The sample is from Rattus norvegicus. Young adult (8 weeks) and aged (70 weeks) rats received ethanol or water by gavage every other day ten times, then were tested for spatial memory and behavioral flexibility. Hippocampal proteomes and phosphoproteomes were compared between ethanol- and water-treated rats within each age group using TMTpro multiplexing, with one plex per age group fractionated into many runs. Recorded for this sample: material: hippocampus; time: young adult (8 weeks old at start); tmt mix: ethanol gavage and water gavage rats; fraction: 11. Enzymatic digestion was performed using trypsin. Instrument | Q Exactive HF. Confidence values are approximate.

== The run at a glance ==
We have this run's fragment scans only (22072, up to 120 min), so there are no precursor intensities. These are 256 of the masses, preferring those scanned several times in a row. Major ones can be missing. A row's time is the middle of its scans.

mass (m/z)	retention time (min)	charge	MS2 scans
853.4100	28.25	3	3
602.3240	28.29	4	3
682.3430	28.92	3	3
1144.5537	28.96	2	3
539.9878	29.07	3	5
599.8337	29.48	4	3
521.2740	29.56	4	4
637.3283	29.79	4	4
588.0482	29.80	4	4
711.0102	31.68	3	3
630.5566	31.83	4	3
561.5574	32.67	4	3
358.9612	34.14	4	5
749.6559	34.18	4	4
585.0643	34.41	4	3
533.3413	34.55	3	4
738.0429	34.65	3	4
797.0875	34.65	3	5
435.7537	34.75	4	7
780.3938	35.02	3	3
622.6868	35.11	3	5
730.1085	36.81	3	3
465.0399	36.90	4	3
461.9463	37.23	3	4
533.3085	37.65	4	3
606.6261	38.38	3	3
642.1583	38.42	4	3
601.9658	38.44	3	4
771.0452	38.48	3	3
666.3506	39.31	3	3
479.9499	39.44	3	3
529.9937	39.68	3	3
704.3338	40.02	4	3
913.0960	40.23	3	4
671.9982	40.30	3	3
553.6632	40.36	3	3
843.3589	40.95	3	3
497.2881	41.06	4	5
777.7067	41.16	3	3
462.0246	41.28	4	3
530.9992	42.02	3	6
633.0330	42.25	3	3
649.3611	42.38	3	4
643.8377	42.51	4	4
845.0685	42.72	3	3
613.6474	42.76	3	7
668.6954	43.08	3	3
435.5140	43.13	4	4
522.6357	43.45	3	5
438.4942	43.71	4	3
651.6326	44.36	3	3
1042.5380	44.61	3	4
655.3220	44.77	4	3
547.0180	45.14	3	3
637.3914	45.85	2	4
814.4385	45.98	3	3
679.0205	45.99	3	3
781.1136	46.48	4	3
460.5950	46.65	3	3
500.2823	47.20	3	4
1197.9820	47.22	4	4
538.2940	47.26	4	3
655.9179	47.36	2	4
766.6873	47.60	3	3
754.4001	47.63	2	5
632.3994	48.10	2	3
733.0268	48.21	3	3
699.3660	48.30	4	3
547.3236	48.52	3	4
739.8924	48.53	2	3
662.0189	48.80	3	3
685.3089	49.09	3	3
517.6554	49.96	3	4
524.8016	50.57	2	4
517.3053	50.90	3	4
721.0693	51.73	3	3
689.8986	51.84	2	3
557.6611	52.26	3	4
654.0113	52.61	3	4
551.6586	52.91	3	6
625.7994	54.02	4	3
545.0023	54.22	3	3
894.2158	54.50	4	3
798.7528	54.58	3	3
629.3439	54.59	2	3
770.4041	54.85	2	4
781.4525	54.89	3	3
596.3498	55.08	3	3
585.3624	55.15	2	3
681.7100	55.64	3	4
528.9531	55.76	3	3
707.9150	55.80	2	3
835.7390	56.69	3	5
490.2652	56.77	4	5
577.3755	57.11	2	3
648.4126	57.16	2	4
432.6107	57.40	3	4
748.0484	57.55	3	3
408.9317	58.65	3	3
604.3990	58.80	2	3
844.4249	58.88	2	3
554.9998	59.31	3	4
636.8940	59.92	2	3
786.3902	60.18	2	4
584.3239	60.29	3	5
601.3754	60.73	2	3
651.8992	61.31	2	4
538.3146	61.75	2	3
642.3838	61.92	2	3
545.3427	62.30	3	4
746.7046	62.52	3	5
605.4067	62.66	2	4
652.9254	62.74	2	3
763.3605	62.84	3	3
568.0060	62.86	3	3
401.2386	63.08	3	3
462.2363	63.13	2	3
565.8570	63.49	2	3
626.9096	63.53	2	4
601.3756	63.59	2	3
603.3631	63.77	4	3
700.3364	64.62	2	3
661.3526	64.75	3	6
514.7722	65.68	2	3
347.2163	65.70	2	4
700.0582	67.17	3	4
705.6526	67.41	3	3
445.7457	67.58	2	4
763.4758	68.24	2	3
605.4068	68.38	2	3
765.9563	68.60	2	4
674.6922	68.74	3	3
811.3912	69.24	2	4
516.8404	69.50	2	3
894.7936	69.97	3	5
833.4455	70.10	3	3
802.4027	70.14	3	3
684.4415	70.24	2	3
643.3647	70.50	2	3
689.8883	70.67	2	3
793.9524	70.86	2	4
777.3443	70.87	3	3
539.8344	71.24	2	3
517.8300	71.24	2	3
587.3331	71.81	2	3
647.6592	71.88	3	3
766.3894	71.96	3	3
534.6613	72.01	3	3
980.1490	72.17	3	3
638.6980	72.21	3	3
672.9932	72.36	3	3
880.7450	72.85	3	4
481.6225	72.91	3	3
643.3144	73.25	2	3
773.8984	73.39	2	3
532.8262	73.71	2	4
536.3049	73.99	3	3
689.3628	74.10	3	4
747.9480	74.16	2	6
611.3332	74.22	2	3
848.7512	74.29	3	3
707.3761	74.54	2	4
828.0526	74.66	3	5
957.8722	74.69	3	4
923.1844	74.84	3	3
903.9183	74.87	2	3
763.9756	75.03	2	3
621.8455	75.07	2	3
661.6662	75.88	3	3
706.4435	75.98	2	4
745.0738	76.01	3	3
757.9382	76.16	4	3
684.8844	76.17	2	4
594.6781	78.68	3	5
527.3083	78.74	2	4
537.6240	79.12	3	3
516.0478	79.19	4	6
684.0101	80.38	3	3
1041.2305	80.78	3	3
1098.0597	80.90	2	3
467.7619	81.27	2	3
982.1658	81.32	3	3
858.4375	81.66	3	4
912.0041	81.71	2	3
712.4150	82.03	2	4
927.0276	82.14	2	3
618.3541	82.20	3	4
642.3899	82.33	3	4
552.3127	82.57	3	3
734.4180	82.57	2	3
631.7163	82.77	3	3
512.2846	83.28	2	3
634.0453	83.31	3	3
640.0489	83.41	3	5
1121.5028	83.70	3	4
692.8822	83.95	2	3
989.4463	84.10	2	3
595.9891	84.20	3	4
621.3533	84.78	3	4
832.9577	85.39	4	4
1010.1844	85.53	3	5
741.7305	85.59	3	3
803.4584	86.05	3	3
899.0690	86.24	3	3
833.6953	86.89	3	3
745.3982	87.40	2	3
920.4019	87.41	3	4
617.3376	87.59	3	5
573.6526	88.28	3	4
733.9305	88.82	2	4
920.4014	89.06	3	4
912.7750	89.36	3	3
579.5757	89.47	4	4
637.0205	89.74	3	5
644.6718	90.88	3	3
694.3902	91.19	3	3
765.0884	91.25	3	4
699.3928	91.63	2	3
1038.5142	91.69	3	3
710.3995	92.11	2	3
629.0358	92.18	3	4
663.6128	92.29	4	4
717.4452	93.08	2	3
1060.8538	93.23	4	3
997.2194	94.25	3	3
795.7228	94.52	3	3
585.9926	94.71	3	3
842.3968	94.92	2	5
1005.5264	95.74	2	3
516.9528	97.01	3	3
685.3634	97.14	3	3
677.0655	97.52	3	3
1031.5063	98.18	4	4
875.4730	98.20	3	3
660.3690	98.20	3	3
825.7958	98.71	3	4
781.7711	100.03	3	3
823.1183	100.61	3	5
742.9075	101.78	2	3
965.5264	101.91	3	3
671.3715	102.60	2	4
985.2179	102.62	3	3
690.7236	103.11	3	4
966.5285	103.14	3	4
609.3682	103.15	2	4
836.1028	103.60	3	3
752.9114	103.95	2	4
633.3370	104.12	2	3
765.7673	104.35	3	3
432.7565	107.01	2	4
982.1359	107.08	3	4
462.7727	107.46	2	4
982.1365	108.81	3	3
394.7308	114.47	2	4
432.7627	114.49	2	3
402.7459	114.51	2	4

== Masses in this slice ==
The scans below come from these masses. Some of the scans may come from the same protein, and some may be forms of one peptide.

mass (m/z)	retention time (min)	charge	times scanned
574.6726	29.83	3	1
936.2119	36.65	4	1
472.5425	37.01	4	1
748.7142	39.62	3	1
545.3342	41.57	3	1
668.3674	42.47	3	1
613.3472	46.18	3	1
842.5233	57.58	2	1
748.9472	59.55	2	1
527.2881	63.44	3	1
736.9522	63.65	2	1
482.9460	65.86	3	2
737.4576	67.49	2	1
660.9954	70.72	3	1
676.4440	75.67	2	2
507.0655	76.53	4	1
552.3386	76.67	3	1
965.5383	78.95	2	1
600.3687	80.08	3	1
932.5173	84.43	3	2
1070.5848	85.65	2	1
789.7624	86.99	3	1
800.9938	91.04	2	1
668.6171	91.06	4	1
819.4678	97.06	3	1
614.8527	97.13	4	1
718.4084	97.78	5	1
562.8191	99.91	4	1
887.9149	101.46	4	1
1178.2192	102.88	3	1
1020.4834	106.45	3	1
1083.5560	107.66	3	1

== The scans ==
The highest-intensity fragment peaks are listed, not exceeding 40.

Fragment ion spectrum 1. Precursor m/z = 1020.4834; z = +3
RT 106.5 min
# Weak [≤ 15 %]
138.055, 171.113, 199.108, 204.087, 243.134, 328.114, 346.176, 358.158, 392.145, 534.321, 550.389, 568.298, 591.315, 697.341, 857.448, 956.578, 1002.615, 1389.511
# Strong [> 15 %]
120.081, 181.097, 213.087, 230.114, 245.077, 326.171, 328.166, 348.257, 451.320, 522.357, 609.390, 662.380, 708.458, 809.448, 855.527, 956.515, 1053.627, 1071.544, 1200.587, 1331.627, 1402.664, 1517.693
Peak annotations:
mz,ion
230.114,y2+ +PN
534.321,b2+ +[+304.2071]-TQ
662.380,b3+ +Q
809.448,b4+ +F
956.515,b5+ +F
1071.544,b6+ +D
1200.587,b7+ +E
1331.627,b8+ +M
1402.664,b9+ +A
1517.693,b10+ +D
213.087,y2-NH3+
568.298,y5-NH3+
243.134,internal LE
245.077,internal DE
326.171,internal PDL
328.114,internal DPD
392.145,internal FDE
697.341,internal PDLLEE
120.081,imm(F)
Candidates:
1. [+304.2071]-TQQFFDEMADPDLLEESSSLLEPN (confidence 0.90)

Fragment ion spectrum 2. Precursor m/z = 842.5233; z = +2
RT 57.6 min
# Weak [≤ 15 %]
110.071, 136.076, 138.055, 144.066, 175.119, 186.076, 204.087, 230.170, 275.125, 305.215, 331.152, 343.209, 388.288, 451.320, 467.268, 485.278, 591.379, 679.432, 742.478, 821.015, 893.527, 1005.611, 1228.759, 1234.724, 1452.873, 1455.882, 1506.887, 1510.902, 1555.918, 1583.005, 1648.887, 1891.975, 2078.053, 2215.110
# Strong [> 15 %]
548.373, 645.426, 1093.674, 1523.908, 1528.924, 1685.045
Peak annotations:
mz,ion
175.119,y1+ +R
343.209,y3+ +PA
1093.674,y10+
1583.005,y12+ +GK[+304.2071]
591.379,b3+ +TGK[+304.2071]
1228.759,b9+
305.215,tag ion
Candidates:
1. TGK[+304.2071]PIQSLVLPAR (confidence 0.65)

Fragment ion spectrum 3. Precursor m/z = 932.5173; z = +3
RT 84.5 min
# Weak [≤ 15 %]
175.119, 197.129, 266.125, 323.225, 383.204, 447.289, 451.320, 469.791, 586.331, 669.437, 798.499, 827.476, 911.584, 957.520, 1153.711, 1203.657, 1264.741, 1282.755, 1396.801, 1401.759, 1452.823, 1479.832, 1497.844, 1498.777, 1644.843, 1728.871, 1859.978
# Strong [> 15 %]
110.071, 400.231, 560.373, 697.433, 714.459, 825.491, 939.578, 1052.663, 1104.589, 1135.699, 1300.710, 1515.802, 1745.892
Peak annotations:
mz,ion
175.119,y1+ +R
400.231,y3+ +PQ
586.331,y5+ +SV
827.476,y7+ +QL
447.289,b2+ +[+304.2071]-AA
560.373,b3+ +I
697.433,b4+ +H
825.491,b5+ +Q
469.791,b6++ +I
383.204,y3-NH3+
669.437,a4+
197.129,internal PV
266.125,internal HQ
110.071,imm(H)
Candidates:
1. [+304.2071]-AAIHQILTENTPVFEQLSVPQR (confidence 0.90)

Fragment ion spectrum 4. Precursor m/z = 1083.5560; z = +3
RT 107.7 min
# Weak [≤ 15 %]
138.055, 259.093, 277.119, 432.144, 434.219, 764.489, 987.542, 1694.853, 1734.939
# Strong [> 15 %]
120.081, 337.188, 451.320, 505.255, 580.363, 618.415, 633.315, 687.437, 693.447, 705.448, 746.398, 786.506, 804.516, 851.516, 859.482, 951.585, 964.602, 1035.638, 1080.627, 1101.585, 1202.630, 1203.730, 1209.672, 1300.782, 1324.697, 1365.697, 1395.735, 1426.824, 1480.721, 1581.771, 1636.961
Peak annotations:
mz,ion
434.219,y3+ +MQR
505.255,y4+ +A
633.315,y5+ +Q
746.398,y6+ +L
859.482,y7+ +L
987.542,y8+ +Q
1101.585,y9+ +N
1202.630,y10+ +T
1365.697,y11+ +Y
1480.721,y12+ +D
1581.771,y13+ +T
1694.853,y14+ +L
618.415,b3+ +[+304.2071]-SLL
705.448,b4+ +S
804.516,b5+ +V
951.585,b6+ +F
1080.627,b7+ +E
1209.672,b8+ +E
1324.697,b9+ +D
1395.735,b10+ +A
687.437,b4-H2O+
786.506,b5-H2O+
259.093,internal EE
277.119,internal FE
120.081,imm(F)
Candidates:
1. [+304.2071]-SLLSVFEEDAGTLTDYTNQLLQAMQR at M+1 (confidence 0.99)

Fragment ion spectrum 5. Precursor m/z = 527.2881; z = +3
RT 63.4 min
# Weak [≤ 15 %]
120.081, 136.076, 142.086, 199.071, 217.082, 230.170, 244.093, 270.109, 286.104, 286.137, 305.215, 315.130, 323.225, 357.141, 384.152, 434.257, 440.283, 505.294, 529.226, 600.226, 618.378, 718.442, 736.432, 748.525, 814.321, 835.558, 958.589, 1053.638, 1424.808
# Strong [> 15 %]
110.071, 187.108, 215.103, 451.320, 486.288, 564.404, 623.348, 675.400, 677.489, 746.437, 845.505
Peak annotations: no assignments
Candidates: none found

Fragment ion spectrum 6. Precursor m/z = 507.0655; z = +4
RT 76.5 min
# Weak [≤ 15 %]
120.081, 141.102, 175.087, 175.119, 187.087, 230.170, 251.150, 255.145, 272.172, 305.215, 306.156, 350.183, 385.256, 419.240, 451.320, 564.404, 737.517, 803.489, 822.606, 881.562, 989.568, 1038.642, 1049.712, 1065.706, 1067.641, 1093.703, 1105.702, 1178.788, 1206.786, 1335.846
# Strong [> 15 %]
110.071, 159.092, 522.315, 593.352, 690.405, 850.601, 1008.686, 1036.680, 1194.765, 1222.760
Peak annotations:
mz,ion
175.119,y1+ +R
272.172,y2+ +P
385.256,y3+ +L
522.315,y4+ +H
593.352,y5+ +A
690.405,y6+ +P
803.489,y7+ +L
989.568,y8+ +W
737.517,b1+ +[+304.2071]-K[+304.2071]
850.601,b2+ +L
1036.680,b3+ +W
1222.760,b4+ +W
1335.846,b5+ +L
255.145,y2-NH3+
822.606,a2+
1008.686,a3+
1194.765,a4+
251.150,internal HL
306.156,internal PAH
419.240,internal LPAH
110.071,imm(H)
159.092,imm(W)
305.215,tag ion
Candidates:
1. [+304.2071]-K[+304.2071]LWWLPAHLPR (confidence 0.99)

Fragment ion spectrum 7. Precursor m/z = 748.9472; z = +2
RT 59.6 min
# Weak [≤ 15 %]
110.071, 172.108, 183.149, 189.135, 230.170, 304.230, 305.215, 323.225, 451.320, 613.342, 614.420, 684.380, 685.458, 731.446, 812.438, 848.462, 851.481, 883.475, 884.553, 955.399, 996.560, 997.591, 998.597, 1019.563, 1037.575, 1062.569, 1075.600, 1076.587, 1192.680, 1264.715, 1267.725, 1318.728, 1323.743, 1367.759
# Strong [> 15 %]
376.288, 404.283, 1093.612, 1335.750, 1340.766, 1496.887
Peak annotations:
mz,ion
613.342,y7+
684.380,y8+ +A
812.438,y10+ +GA
883.475,y11+ +A
996.560,y12+ +L
1093.612,y13+ +P
404.283,b1+ +[+304.2071]-V
614.420,b3+ +PL
685.458,b4+ +A
884.553,b7+ +GAA
998.597,b9+ +GG
1076.587,y13-NH3+
376.288,a1+
1496.887,p+
305.215,tag ion
Candidates:
1. [+304.2071]-VPLAGAAGGPGIGR (confidence 0.99)

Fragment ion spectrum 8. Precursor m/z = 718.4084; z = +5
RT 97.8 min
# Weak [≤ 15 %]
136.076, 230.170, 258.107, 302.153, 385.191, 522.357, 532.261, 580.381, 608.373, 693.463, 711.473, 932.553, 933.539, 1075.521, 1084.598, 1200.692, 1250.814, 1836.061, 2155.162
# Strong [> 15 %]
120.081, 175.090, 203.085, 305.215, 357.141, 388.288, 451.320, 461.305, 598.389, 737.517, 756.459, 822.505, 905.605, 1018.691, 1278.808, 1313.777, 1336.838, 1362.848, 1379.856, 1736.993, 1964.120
Peak annotations:
mz,ion
451.320,y1+ +K[+304.2071]
598.389,y2+ +F
756.459,y4+ +SA
1084.598,y8+
737.517,b1+ +[+304.2071]-K[+304.2071]
905.605,b3+ +PA
1018.691,b4+ +L
1278.808,b6+ +PY
1379.856,b7+ +T
580.381,y2-H2O+
1250.814,a6+
357.141,internal PGSD
120.081,imm(F)
136.076,imm(Y)
305.215,tag ion
Candidates:
1. [+304.2071]-K[+304.2071]PALPYTPGSDVAGIIESVGDGVSAFK[+304.2071] (confidence 0.90)

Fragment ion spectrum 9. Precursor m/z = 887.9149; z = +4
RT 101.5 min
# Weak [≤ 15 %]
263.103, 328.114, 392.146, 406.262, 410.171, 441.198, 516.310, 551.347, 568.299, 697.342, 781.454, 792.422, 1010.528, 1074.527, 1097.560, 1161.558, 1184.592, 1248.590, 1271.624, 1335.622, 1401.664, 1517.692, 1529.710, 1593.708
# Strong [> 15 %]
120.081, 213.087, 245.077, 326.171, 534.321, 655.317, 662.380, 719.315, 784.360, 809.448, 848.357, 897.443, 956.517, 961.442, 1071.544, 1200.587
Compared with scan 1, this peptide measures about 489.20 Da heavier. Recurring here: that scan's b2+, b3+, b4+, b5+, b6+, b7+ and b10+. Moved by the same mass: that scan's y2+ to 719.315 (y6+ here).
Peak annotations:
mz,ion
719.315,y6+
848.357,y7+ +E
961.442,y8+ +L
1074.527,y9+ +L
1161.558,y10+ +S
1248.590,y11+ +S
1335.622,y12+ +S
1593.708,y14+ +EE
406.262,b1+ +[+304.2071]-T
534.321,b2+ +Q
662.380,b3+ +Q
809.448,b4+ +F
956.517,b5+ +F
1071.544,b6+ +D
1200.587,b7+ +E
1517.692,b10+ +MAD
655.317,y6-CH4SO+
784.360,y7-CH4SO+
897.443,y8-CH4SO+
1010.528,y9-CH4SO+
1097.560,y10-CH4SO+
1184.592,y11-CH4SO+
1271.624,y12-CH4SO+
1529.710,y14-CH4SO+
516.310,b2-H2O+
792.422,b4-NH3+
781.454,a4+
213.087,internal DP
245.077,internal DE
263.103,internal FD
326.171,internal PDL
328.114,internal DPD
392.146,internal FDE
410.171,internal FFD
441.198,internal DPDL
568.299,internal PDLLE
697.342,internal PDLLEE
120.081,imm(F)
Candidates:
1. [+304.2071]-TQQFFDEMADPDLLEESSSLLEPNEM[+15.9949]GR (confidence 0.99)

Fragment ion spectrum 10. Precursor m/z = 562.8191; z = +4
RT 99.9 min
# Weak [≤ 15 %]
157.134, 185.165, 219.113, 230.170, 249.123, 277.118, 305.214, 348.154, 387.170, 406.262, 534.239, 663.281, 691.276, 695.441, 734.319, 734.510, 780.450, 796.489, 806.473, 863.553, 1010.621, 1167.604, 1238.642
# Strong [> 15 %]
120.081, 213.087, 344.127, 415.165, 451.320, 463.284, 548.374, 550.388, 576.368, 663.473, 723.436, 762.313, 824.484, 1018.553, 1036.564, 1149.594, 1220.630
Peak annotations:
mz,ion
451.320,y1+ +K[+304.2071]
550.388,y2+ +V
663.473,y3+ +I
734.510,y4+ +A
863.553,y5+ +E
1010.621,y6+ +F
406.262,b1+ +[+304.2071]-T
463.284,b2+ +G
576.368,b3+ +L
723.436,b4+ +F
824.484,b5+ +T
1036.564,b7+ +PD
1167.604,b8+ +M
1238.642,b9+ +A
806.473,b5-H2O+
1018.553,b7-H2O+
1149.594,b8-H2O+
1220.630,b9-H2O+
548.374,a3+
695.441,a4+
796.489,a5+
213.087,internal PD
219.113,internal AF
249.123,internal FT
277.118,internal FE
344.127,internal PDM
348.154,internal AFE
415.165,internal PDMA
691.276,internal PDMAFE
120.081,imm(F)
305.214,tag ion
Candidates:
1. [+304.2071]-TGLFTPDMAFEAIVK[+304.2071] (confidence 0.99)

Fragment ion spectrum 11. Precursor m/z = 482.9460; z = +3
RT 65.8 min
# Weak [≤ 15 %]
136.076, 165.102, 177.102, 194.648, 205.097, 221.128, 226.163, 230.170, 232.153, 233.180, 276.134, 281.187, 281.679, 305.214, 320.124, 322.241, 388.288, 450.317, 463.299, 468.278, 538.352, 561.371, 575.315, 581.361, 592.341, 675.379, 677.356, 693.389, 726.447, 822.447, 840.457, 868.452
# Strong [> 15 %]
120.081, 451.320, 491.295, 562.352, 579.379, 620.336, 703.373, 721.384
Peak annotations: no assignments
Candidates: no confident match

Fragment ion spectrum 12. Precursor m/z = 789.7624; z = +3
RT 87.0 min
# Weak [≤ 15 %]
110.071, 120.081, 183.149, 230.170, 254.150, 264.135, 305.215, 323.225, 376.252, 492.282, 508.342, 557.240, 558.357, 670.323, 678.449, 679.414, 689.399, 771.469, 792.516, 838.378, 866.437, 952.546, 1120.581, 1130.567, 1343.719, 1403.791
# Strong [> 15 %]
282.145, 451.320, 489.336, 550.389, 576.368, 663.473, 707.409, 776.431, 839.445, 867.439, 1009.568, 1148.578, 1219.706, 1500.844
Peak annotations:
mz,ion
451.320,y1+ +K[+304.2071]
550.389,y2+ +V
663.473,y3+ +L
792.516,y4+ +E
952.546,y5+ +C[+57.0215]
1009.568,y6+ +G
1219.706,y8+ +PL
1403.791,y10+ +PS
1500.844,y11+ +P
376.252,b1+ +[+304.2071]-A
489.336,b2+ +L
576.368,b3+ +S
707.409,b4+ +M
867.439,b5+ +C[+57.0215]
1148.578,b8+ +PPS
558.357,b3-H2O+
689.399,b4-H2O+
1130.567,b8-H2O+
679.414,a4+
839.445,a5+
1120.581,a8+
264.135,internal PPS-H2O
282.145,internal PPS
492.282,internal PPSPL
557.240,internal PLGC[+57.0215]E
670.323,internal PLGC[+57.0215]EL
305.215,tag ion
Candidates:
1. [+304.2071]-ALSMC[+57.0215]PPSPLGC[+57.0215]ELVK[+304.2071] (confidence 0.99)

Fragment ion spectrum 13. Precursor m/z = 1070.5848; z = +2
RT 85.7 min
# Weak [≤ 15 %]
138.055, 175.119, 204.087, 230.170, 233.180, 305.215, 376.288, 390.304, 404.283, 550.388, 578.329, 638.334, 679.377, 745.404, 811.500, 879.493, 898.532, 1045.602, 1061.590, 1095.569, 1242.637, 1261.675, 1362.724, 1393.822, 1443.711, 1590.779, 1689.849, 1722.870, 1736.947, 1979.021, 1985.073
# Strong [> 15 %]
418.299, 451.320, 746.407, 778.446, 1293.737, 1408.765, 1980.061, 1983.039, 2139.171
Peak annotations:
mz,ion
451.320,y1+ +K[+304.2071]
550.388,y2+ +V
811.500,y5+ +GGF
898.532,y6+ +S
1045.602,y7+ +F
1261.675,y9+ +SE
1362.724,y10+ +T
1722.870,y13+ +C[+57.0215]TV
418.299,b1+ +[+304.2071]-I
578.329,b2+ +C[+57.0215]
679.377,b3+ +T
778.446,b4+ +V
879.493,b5+ +T
1095.569,b7+ +SE
1242.637,b8+ +F
1443.711,b11+ +SGG
1590.779,b12+ +F
1689.849,b13+ +V
390.304,a1+
305.215,tag ion
Candidates:
1. [+304.2071]-IC[+57.0215]TVTSEFSGGFVK[+304.2071] (confidence 0.99)

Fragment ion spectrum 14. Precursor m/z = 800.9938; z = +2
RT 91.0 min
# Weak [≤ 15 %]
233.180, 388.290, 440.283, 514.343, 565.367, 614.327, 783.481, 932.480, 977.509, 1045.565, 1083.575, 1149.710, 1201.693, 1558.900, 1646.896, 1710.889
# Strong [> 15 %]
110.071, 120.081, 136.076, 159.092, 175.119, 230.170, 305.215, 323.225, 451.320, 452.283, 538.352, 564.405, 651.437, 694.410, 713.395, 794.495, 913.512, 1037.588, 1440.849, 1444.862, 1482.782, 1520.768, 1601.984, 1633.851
Peak annotations:
mz,ion
451.320,y1+ +K[+304.2071]
564.405,y2+ +L
794.495,y4+ +TE
1149.710,y7+ +LEL
452.283,b1+ +[+304.2071]-F
565.367,b2+ +L
694.410,b3+ +E
1037.588,b6+ +LTE
120.081,imm(F)
305.215,tag ion
Candidates:
1. [+304.2071]-FLELTELK[+304.2071] (confidence 0.99)

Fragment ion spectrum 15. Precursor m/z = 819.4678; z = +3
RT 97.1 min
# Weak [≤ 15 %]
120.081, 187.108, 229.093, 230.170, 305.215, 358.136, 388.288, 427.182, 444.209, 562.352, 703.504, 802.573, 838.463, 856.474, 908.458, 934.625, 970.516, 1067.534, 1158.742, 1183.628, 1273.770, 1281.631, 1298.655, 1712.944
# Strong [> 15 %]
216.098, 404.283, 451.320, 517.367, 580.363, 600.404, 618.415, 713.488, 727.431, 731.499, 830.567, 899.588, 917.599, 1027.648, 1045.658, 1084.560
Peak annotations:
mz,ion
451.320,y1+ +K[+304.2071]
580.363,y2+ +E
727.431,y3+ +F
856.474,y4+ +E
970.516,y5+ +N
1084.560,y6+ +N
1183.628,y7+ +V
1298.655,y8+ +D
404.283,b1+ +[+304.2071]-V
517.367,b2+ +L
618.415,b3+ +T
731.499,b4+ +L
830.567,b5+ +V
917.599,b6+ +S
1045.658,b7+ +Q
1158.742,b8+ +I
1273.770,b9+ +D
562.352,y2-H2O+
838.463,y4-H2O+
1067.534,y6-NH3+
1281.631,y8-NH3+
600.404,b3-H2O+
713.488,b4-H2O+
899.588,b6-H2O+
1027.648,b7-H2O+
1712.944,b13-NH3+
703.504,a4+
802.573,a5+
187.108,internal VS
216.098,internal SQ
229.093,internal NN
358.136,internal NNE
444.209,internal SQID
120.081,imm(F)
305.215,tag ion
Candidates:
1. [+304.2071]-VLTLVSQIDVNNEFEK[+304.2071] (confidence 0.99)

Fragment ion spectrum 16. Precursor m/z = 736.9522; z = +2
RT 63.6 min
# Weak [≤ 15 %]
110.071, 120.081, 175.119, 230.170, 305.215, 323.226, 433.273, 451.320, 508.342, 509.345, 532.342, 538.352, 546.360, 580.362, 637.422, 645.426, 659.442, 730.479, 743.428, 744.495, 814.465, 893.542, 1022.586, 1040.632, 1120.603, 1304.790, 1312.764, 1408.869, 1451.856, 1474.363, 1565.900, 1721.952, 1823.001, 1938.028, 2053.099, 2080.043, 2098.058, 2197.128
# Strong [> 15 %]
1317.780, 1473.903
Peak annotations:
mz,ion
451.320,y1+ +K[+304.2071]
580.362,y2+ +E
743.428,y3+ +Y
814.465,y4+ +A
1040.632,y6+ +LL
433.273,b1+ +[+304.2071]-Q
546.360,b2+ +L
659.442,b3+ +L
730.479,b4+ +A
893.542,b5+ +Y
1022.586,b6+ +E
305.215,tag ion
Candidates:
1. [+304.2071]-QLLAYEK[+304.2071] (confidence 0.99)

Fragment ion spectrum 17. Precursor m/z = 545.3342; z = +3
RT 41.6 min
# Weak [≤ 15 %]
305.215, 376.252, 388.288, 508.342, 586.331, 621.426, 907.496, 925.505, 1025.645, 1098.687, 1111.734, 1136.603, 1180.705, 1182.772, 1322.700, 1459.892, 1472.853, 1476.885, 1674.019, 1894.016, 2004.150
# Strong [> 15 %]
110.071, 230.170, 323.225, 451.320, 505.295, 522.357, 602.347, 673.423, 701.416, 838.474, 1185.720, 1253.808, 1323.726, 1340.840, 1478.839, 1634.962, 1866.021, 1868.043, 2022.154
Peak annotations:
mz,ion
376.252,b1+ +[+304.2071]-A
602.347,b3+ +PE
701.416,b4+ +V
1459.892,b8+
673.423,a4+
305.215,tag ion
Candidates:
1. [+304.2071]-APEVQTPK[+304.2071]R (confidence 0.30)

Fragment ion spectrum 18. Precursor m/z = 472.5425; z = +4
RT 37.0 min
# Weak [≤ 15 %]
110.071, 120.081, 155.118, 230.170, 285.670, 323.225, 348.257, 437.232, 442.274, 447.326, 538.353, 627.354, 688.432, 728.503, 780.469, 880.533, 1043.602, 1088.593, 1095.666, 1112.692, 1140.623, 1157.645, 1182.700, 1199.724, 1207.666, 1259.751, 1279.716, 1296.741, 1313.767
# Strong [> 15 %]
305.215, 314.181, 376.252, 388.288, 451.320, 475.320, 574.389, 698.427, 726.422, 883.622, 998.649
Peak annotations:
mz,ion
451.320,y1+ +K[+304.2071]
883.622,y2+ +K[+304.2071]
998.649,y3+ +D
1112.692,y4+ +N
1199.724,y5+ +S
1313.767,y6+ +N
376.252,b1+ +[+304.2071]-A
475.320,b2+ +V
574.389,b3+ +V
688.432,b4+ +N
1095.666,y4-NH3+
1182.700,y5-NH3+
1296.741,y6-NH3+
348.257,a1+
447.326,a2+
305.215,tag ion
Candidates:
1. [+304.2071]-AVVNSNDK[+304.2071]K[+304.2071] (confidence 0.99)

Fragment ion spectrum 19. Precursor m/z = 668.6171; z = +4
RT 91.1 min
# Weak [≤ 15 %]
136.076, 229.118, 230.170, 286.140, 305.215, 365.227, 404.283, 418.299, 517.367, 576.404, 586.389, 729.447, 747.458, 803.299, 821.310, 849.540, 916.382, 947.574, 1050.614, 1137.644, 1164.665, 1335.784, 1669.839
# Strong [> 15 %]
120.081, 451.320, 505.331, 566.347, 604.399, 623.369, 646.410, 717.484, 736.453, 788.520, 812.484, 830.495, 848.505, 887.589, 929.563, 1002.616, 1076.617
Peak annotations:
mz,ion
451.320,y1+ +K[+304.2071]
566.347,y2+ +D
623.369,y3+ +G
736.453,y4+ +L
849.540,y5+ +L
1050.614,y8+ +GGS
1137.644,y9+ +S
1669.839,y14+
418.299,b1+ +[+304.2071]-L
505.331,b2+ +S
604.399,b3+ +V
717.484,b4+ +L
788.520,b5+ +A
887.589,b6+ +V
1002.616,b7+ +D
586.389,b3-H2O+
576.404,a3+
286.140,internal AVD
305.215,tag ion
Candidates:
1. [+304.2071]-LSVLAVDPSSC[+57.0215]TSGGSLLGDK[+304.2071] (confidence 0.99)

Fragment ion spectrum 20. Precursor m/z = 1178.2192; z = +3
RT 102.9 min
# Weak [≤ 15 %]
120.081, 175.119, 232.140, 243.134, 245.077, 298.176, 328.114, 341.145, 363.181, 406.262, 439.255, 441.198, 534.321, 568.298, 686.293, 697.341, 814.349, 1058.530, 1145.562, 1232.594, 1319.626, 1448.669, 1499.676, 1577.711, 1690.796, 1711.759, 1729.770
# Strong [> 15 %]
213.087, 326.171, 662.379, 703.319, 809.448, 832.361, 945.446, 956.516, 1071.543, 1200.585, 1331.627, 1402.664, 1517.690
Relative to scan 9, the neutral mass is about 15.99 Da lighter. The peaks in common include that scan's b1+, b2+, b3+, b4+, b5+, b6+, b7+ and b10+. Shifted by that mass: that scan's y6+ to 703.319, y7+ to 832.361, y8+ to 945.446, y9+ to 1058.530, y10+ to 1145.562.
Peak annotations:
mz,ion
175.119,y1+ +R
232.140,y2+ +G
363.181,y3+ +M
703.319,y6+ +PNE
832.361,y7+ +E
945.446,y8+ +L
1058.530,y9+ +L
1145.562,y10+ +S
1232.594,y11+ +S
1319.626,y12+ +S
1448.669,y13+ +E
1577.711,y14+ +E
1690.796,y15+ +L
406.262,b1+ +[+304.2071]-T
534.321,b2+ +Q
662.379,b3+ +Q
809.448,b4+ +F
956.516,b5+ +F
1071.543,b6+ +D
1200.585,b7+ +E
1331.627,b8+ +M
1402.664,b9+ +A
1517.690,b10+ +D
1729.770,b12+ +PD
686.293,y6-NH3+
814.349,y7-H2O+
1499.676,b10-H2O+
1711.759,b12-H2O+
213.087,internal DP
243.134,internal LE
245.077,internal DE
326.171,internal PDL
328.114,internal DPD
341.145,internal EPN
439.255,internal PDLL
441.198,internal DPDL
568.298,internal PDLLE
697.341,internal PDLLEE
120.081,imm(F)
Candidates:
1. [+304.2071]-TQQFFDEMADPDLLEESSSLLEPNEMGR (confidence 0.99)

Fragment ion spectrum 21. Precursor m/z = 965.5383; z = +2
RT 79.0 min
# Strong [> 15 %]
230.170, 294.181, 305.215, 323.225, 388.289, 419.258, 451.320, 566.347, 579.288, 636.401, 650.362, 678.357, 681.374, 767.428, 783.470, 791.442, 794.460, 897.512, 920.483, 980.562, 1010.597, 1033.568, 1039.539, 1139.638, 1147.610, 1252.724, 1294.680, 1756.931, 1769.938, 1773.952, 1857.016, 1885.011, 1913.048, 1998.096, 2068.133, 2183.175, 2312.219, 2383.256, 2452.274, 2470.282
Peak annotations:
mz,ion
451.320,y1+ +K[+304.2071]
636.401,y3+ +GQ
783.470,y4+ +F
897.512,y5+ +N
1010.597,y6+ +L
1139.638,y7+ +E
1252.724,y8+ +I
419.258,b1+ +[+304.2071]-N
579.288,b2+ +C[+57.0215]
678.357,b3+ +V
791.442,b4+ +I
920.483,b5+ +E
1033.568,b6+ +L
1147.610,b7+ +N
1294.680,b8+ +F
650.362,a3+
305.215,tag ion
Candidates:
1. [+304.2071]-NC[+57.0215]VIELNFGQK[+304.2071] (confidence 0.99)

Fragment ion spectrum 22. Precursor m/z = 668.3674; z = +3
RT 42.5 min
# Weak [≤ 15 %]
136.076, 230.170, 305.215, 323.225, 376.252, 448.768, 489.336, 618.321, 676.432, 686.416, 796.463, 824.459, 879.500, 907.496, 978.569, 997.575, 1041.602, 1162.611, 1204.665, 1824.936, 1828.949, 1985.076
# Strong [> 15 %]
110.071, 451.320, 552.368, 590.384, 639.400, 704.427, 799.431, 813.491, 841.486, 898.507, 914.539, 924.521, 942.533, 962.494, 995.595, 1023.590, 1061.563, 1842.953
Peak annotations:
mz,ion
451.320,y1+ +K[+304.2071]
552.368,y2+ +T
639.400,y3+ +S
799.431,y4+ +C[+57.0215]
962.494,y5+ +Y
1061.563,y6+ +V
1162.611,y7+ +T
376.252,b1+ +[+304.2071]-A
489.336,b2+ +L
590.384,b3+ +T
704.427,b4+ +N
841.486,b5+ +H
942.533,b6+ +T
1041.602,b7+ +V
1204.665,b8+ +Y
686.416,b4-H2O+
824.459,b5-NH3+
924.521,b6-H2O+
1023.590,b7-H2O+
676.432,a4+
813.491,a5+
914.539,a6+
110.071,imm(H)
136.076,imm(Y)
305.215,tag ion
Candidates:
1. [+304.2071]-ALTNHTVYC[+57.0215]STK[+304.2071] (confidence 0.99)

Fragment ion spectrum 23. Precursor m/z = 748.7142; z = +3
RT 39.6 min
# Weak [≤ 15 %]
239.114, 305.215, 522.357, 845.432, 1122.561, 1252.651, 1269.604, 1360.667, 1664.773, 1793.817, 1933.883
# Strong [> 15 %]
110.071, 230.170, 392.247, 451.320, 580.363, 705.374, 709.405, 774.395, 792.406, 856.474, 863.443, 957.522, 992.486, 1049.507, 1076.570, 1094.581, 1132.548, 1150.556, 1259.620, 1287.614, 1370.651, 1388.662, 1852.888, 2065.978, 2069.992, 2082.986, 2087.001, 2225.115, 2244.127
Peak annotations:
mz,ion
451.320,y1+ +K[+304.2071]
580.363,y2+ +E
709.405,y3+ +E
856.474,y4+ +F
957.522,y5+ +T
1094.581,y6+ +H
1252.651,y8+ +GT
1852.888,y14+
392.247,b1+ +[+304.2071]-S
705.374,b4+ +PSE
792.406,b5+ +S
863.443,b6+ +A
992.486,b7+ +E
1049.507,b8+ +G
1150.556,b9+ +T
1287.614,b10+ +H
1388.662,b11+ +T
1664.773,b13+ +FE
1793.817,b14+ +E
1076.570,y6-H2O+
774.395,b5-H2O+
845.432,b6-H2O+
1132.548,b9-H2O+
1269.604,b10-H2O+
1370.651,b11-H2O+
1259.620,a10+
1360.667,a11+
1122.561,p++
2244.127,p+
239.114,internal TH
110.071,imm(H)
305.215,tag ion
Candidates:
1. [+304.2071]-SPSESAEGTHTFEEK[+304.2071] (confidence 0.99)

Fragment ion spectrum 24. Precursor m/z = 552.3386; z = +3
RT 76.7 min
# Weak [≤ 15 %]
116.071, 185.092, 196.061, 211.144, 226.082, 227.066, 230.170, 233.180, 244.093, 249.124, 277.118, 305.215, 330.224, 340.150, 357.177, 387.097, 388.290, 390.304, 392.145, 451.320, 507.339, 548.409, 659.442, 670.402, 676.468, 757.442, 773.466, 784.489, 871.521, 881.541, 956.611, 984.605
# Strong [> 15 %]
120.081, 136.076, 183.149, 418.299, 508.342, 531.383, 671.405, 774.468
Peak annotations:
mz,ion
451.320,y1+ +K[+304.2071]
508.342,y2+ +G
671.405,y3+ +Y
784.489,y4+ +I
881.541,y5+ +P
418.299,b1+ +[+304.2071]-I
531.383,b2+ +L
659.442,b3+ +Q
774.468,b4+ +D
871.521,b5+ +P
984.605,b6+ +I
757.442,b4-NH3+
390.304,a1+
956.611,a6+
183.149,internal PI-CO
211.144,internal PI
244.093,internal QD
357.177,internal LQD
136.076,imm(Y)
305.215,tag ion
Candidates:
1. [+304.2071]-ILQDPIYGK[+304.2071] (confidence 0.99)

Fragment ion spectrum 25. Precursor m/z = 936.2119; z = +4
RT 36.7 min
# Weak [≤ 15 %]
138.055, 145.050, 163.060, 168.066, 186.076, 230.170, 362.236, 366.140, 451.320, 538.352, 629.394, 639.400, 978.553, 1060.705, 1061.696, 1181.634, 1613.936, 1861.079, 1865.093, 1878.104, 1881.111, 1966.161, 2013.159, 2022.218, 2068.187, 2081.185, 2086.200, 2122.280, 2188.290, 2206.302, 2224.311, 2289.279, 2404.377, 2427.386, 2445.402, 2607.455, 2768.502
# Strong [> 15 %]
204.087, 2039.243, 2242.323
Peak annotations:
mz,ion
451.320,y1+ +K[+304.2071]
538.352,y2+ +S
639.400,y3+ +T
978.553,y6+ +PNQ
362.236,b1+ +[+304.2071]-G
629.394,b4+ +PGI
1061.696,b5+ +K[+304.2071]
138.055,HexNAc fragment oxonium
168.066,HexNAc-2H2O oxonium
186.076,HexNAc-H2O oxonium
204.087,HexNAc oxonium
366.140,HexHexNAc oxonium
2039.243,Y0+
2242.323,Y1+
2445.402,Y2+
2607.455,Y3+
Candidates:
1. [+304.2071]-GPGIK[+304.2071]PN[+1702.5813]QTSK[+304.2071] (confidence 0.90)

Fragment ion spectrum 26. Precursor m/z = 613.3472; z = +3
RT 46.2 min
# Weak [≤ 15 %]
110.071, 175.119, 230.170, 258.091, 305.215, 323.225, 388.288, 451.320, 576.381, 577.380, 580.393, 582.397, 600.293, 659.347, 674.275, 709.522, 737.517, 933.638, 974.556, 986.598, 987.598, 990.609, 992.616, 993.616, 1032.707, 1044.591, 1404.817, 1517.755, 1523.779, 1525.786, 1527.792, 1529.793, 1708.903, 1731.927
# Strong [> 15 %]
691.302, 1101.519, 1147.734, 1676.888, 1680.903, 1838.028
Peak annotations:
mz,ion
175.119,y1+ +R
691.302,y5+
1101.519,y9+
737.517,b1+ +[+304.2071]-K[+304.2071]
933.638,b3+ +PV
1032.707,b4+ +V
1147.734,b5+ +D
1404.817,b7+ +PC[+57.0215]
674.275,y5-NH3+
709.522,a1+
1838.028,p+
258.091,internal PC[+57.0215]
305.215,tag ion
Candidates:
1. [+304.2071]-K[+304.2071]PVVDPC[+57.0215]VC[+57.0215]R (confidence 0.99)

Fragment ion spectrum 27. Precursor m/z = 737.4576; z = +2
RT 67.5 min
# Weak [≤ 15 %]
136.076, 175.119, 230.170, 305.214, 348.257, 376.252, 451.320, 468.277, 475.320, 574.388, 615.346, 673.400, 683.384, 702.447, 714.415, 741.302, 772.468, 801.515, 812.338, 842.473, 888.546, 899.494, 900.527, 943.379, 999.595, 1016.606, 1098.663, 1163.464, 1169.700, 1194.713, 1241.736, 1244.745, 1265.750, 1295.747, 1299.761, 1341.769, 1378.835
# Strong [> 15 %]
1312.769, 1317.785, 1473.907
Peak annotations:
mz,ion
175.119,y1+ +R
673.400,y6+
772.468,y7+ +V
900.527,y8+ +Q
999.595,y9+ +V
1098.663,y10+ +V
376.252,b1+ +[+304.2071]-A
475.320,b2+ +V
574.388,b3+ +V
702.447,b4+ +Q
801.515,b5+ +V
888.546,b6+ +S
1016.606,b7+ +Q
348.257,a1+
1473.907,p+
305.214,tag ion
Candidates:
1. [+304.2071]-AVVQVSQIVAR (confidence 0.99)

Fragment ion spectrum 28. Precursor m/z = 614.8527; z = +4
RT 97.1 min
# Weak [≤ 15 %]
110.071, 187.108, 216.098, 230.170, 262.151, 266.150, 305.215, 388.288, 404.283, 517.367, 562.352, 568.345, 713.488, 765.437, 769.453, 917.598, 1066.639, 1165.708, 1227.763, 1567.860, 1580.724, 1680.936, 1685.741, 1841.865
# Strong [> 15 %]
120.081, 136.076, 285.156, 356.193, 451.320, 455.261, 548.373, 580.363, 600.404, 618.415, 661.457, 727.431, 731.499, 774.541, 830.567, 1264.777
Same neutral mass as scan 15, at another charge and at about the same time. The peaks in common include scan 15's b2+, b3+, b4+, b5+, b6+, y1+, y2+ and y3+.
Peak annotations:
mz,ion
451.320,y1+ +K[+304.2071]
580.363,y2+ +E
727.431,y3+ +F
404.283,b1+ +[+304.2071]-V
517.367,b2+ +L
618.415,b3+ +T
731.499,b4+ +L
830.567,b5+ +V
917.598,b6+ +S
562.352,y2-H2O+
600.404,b3-H2O+
713.488,b4-H2O+
120.081,imm(F)
305.215,tag ion
Candidates:
1. [+304.2071]-VLTLVSQIDVNNEFEK[+304.2071] (confidence 0.99)

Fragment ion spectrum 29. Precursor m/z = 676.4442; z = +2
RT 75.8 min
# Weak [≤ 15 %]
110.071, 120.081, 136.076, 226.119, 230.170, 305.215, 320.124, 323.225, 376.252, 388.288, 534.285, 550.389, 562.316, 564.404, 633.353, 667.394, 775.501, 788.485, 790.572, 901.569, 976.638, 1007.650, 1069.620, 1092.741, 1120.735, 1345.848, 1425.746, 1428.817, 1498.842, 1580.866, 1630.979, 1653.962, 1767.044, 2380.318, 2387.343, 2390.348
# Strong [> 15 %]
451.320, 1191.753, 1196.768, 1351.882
Peak annotations:
mz,ion
451.320,y1+ +K[+304.2071]
564.404,y2+ +L
790.572,y4+ +LL
976.638,y6+ +AD
376.252,b1+ +[+304.2071]-A
562.316,b3+ +AD
788.485,b5+ +LL
901.569,b6+ +L
1351.882,p+
305.215,tag ion
Candidates:
1. [+304.2071]-AADLLLK[+304.2071] (confidence 0.90)

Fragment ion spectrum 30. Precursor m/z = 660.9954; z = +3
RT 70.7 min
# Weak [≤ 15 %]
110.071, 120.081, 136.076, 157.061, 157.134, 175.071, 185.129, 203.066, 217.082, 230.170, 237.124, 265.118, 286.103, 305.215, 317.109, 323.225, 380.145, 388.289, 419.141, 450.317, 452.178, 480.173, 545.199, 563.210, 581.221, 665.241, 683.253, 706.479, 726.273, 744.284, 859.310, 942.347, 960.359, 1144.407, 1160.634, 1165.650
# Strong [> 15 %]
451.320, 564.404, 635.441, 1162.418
Peak annotations:
mz,ion
451.320,y1+ +K[+304.2071]
564.404,y2+ +I
635.441,y3+ +A
706.479,y4+ +A
203.066,b2+ +SD
317.109,b4+ +GG
480.173,b5+ +Y
581.221,b6+ +T
744.284,b7+ +Y
859.310,b8+ +D
960.359,b9+ +T
1162.418,b11+ +SD
563.210,b6-H2O+
726.273,b7-H2O+
942.347,b9-H2O+
1144.407,b11-H2O+
175.071,a2+
452.178,a5+
157.134,internal LA-CO
185.129,internal LA
217.082,internal DT
237.124,internal YT-CO
265.118,internal YT
380.145,internal TYD
419.141,internal DTSD
136.076,imm(Y)
305.215,tag ion
Candidates:
1. SDGGYTYDTSDLAAIK[+304.2071] (confidence 0.99)

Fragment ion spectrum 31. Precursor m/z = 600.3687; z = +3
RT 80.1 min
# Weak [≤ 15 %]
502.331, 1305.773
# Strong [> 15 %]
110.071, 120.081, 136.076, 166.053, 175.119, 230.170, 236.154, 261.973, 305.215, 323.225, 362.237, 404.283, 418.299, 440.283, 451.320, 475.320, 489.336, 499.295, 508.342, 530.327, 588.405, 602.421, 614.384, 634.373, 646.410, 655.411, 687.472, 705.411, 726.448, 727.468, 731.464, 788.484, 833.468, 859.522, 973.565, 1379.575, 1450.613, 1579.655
Peak annotations:
mz,ion
451.320,y1+ +K[+304.2071]
614.384,y2+ +Y
727.468,y3+ +I
418.299,b1+ +[+304.2071]-I
489.336,b2+ +A
602.421,b3+ +L
731.464,b4+ +E
788.484,b5+ +G
859.522,b6+ +A
973.565,b7+ +N
136.076,imm(Y)
305.215,tag ion
Candidates:
1. [+304.2071]-IALEGANVIYK[+304.2071] (confidence 0.99)

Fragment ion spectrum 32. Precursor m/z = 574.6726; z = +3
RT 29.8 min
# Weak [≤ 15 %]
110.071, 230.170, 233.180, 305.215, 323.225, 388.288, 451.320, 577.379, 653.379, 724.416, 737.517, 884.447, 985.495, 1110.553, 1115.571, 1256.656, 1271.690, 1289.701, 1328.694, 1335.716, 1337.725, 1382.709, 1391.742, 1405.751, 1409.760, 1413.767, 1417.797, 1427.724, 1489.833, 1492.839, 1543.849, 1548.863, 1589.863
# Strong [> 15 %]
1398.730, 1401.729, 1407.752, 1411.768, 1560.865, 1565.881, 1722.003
Peak annotations:
mz,ion
451.320,y1+ +K[+304.2071]
653.379,y3+ +SD
724.416,y4+ +A
884.447,y5+ +C[+57.0215]
985.495,y6+ +T
737.517,b1+ +[+304.2071]-K[+304.2071]
1271.690,b6+
1722.003,p+
305.215,tag ion
Candidates:
1. [+304.2071]-K[+304.2071]TC[+57.0215]ASDK[+304.2071] (confidence 0.90)

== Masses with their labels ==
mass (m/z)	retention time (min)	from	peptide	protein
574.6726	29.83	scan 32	[+304.2071]-K[+304.2071]TC[+57.0215]ASDK[+304.2071]	Myo1d
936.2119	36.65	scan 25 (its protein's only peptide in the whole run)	[+304.2071]-GPGIK[+304.2071]PN[+1702.5813]QTSK[+304.2071]	Gns (rests on one peptide)
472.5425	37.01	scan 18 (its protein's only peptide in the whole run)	[+304.2071]-AVVNSNDK[+304.2071]K[+304.2071]	Ptpre (rests on one peptide)
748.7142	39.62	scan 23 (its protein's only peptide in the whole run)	[+304.2071]-SPSESAEGTHTFEEK[+304.2071]	Ranbp3 (rests on one peptide)
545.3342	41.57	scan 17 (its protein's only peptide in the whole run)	[+304.2071]-APEVQTPK[+304.2071]R (only a guess)	Epb41l3, if the peptide is right (rests on one peptide)
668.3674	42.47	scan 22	[+304.2071]-ALTNHTVYC[+57.0215]STK[+304.2071]	Dcxr
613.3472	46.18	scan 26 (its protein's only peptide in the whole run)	[+304.2071]-K[+304.2071]PVVDPC[+57.0215]VC[+57.0215]R	Nfx1 (rests on one peptide)
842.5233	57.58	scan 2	TGK[+304.2071]PIQSLVLPAR (uncertain)	Nwd2, if the peptide is right
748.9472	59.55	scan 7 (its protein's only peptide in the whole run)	[+304.2071]-VPLAGAAGGPGIGR	Snrpb (rests on one peptide)
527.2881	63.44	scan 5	unassigned	-
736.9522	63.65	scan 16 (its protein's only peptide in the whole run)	[+304.2071]-QLLAYEK[+304.2071]	Appl2 (rests on one peptide)
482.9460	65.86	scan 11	unassigned	-
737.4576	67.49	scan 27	[+304.2071]-AVVQVSQIVAR	Dcxr
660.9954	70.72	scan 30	SDGGYTYDTSDLAAIK[+304.2071]	Rars1
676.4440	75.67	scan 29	[+304.2071]-AADLLLK[+304.2071]	Mmaa
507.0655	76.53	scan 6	[+304.2071]-K[+304.2071]LWWLPAHLPR	Nwd2
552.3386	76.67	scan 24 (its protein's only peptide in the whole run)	[+304.2071]-ILQDPIYGK[+304.2071]	Vps8 (rests on one peptide)
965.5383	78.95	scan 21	[+304.2071]-NC[+57.0215]VIELNFGQK[+304.2071]	Hnrnpul2
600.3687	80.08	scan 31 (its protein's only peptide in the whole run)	[+304.2071]-IALEGANVIYK[+304.2071]	TATA box-binding protein-like 1 (A6JUP5) (rests on one peptide)
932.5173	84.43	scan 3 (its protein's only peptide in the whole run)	[+304.2071]-AAIHQILTENTPVFEQLSVPQR	Tdrkh (rests on one peptide)
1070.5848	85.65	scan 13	[+304.2071]-IC[+57.0215]TVTSEFSGGFVK[+304.2071]	Nwd2
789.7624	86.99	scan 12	[+304.2071]-ALSMC[+57.0215]PPSPLGC[+57.0215]ELVK[+304.2071]	Igfbp5
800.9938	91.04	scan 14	[+304.2071]-FLELTELK[+304.2071]	Atp6v0a1
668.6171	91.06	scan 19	[+304.2071]-LSVLAVDPSSC[+57.0215]TSGGSLLGDK[+304.2071]	Mmaa
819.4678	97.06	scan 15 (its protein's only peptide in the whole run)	[+304.2071]-VLTLVSQIDVNNEFEK[+304.2071]	Nup205 (rests on one peptide)
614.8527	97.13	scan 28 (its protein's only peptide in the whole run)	[+304.2071]-VLTLVSQIDVNNEFEK[+304.2071]	Nup205 (rests on one peptide)
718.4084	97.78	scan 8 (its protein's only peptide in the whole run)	[+304.2071]-K[+304.2071]PALPYTPGSDVAGIIESVGDGVSAFK[+304.2071]	Cryz (rests on one peptide)
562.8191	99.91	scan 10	[+304.2071]-TGLFTPDMAFEAIVK[+304.2071]	Dnm3 (or a close relative)
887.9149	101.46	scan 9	[+304.2071]-TQQFFDEMADPDLLEESSSLLEPNEM[+15.9949]GR	Atp6v0a1
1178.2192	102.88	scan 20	[+304.2071]-TQQFFDEMADPDLLEESSSLLEPNEMGR	Atp6v0a1
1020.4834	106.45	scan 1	[+304.2071]-TQQFFDEMADPDLLEESSSLLEPN	Atp6v0a1
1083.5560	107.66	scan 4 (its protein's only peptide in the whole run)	[+304.2071]-SLLSVFEEDAGTLTDYTNQLLQAMQR at M+1	Appl2 (rests on one peptide)

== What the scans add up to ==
- Scans 1, 9, 14 and 20: 3 peptides of V-type proton ATPase 116 kDa subunit a 1 (Atp6v0a1, P25286). These scans cover residues 122-129 and 135-162 of its 838 residues.
- Scans 4 and 16: 2 peptides of DCC-interacting protein 13-beta (Appl2, B4F779). These scans cover residues 21-46 and 64-70 of its 662 residues.
- Scans 6 and 13: 2 peptides of NACHT and WD repeat domain containing 2 (Nwd2, A0A0G2JZT1). These scans cover residues 539-549 and 1145-1158 of its 1754 residues. Scan 2 may belong here too.
- Scans 19 and 29: 2 peptides of Metabolism of cobalamin associated A (Mmaa, A0ABK0LT57). These scans cover residues 171-191 and 413-419 of its 425 residues.
- Scans 22 and 27: 2 peptides of L-xylulose reductase (Dcxr, Q920P0). These scans cover residues 110-120 and 142-153 of its 244 residues.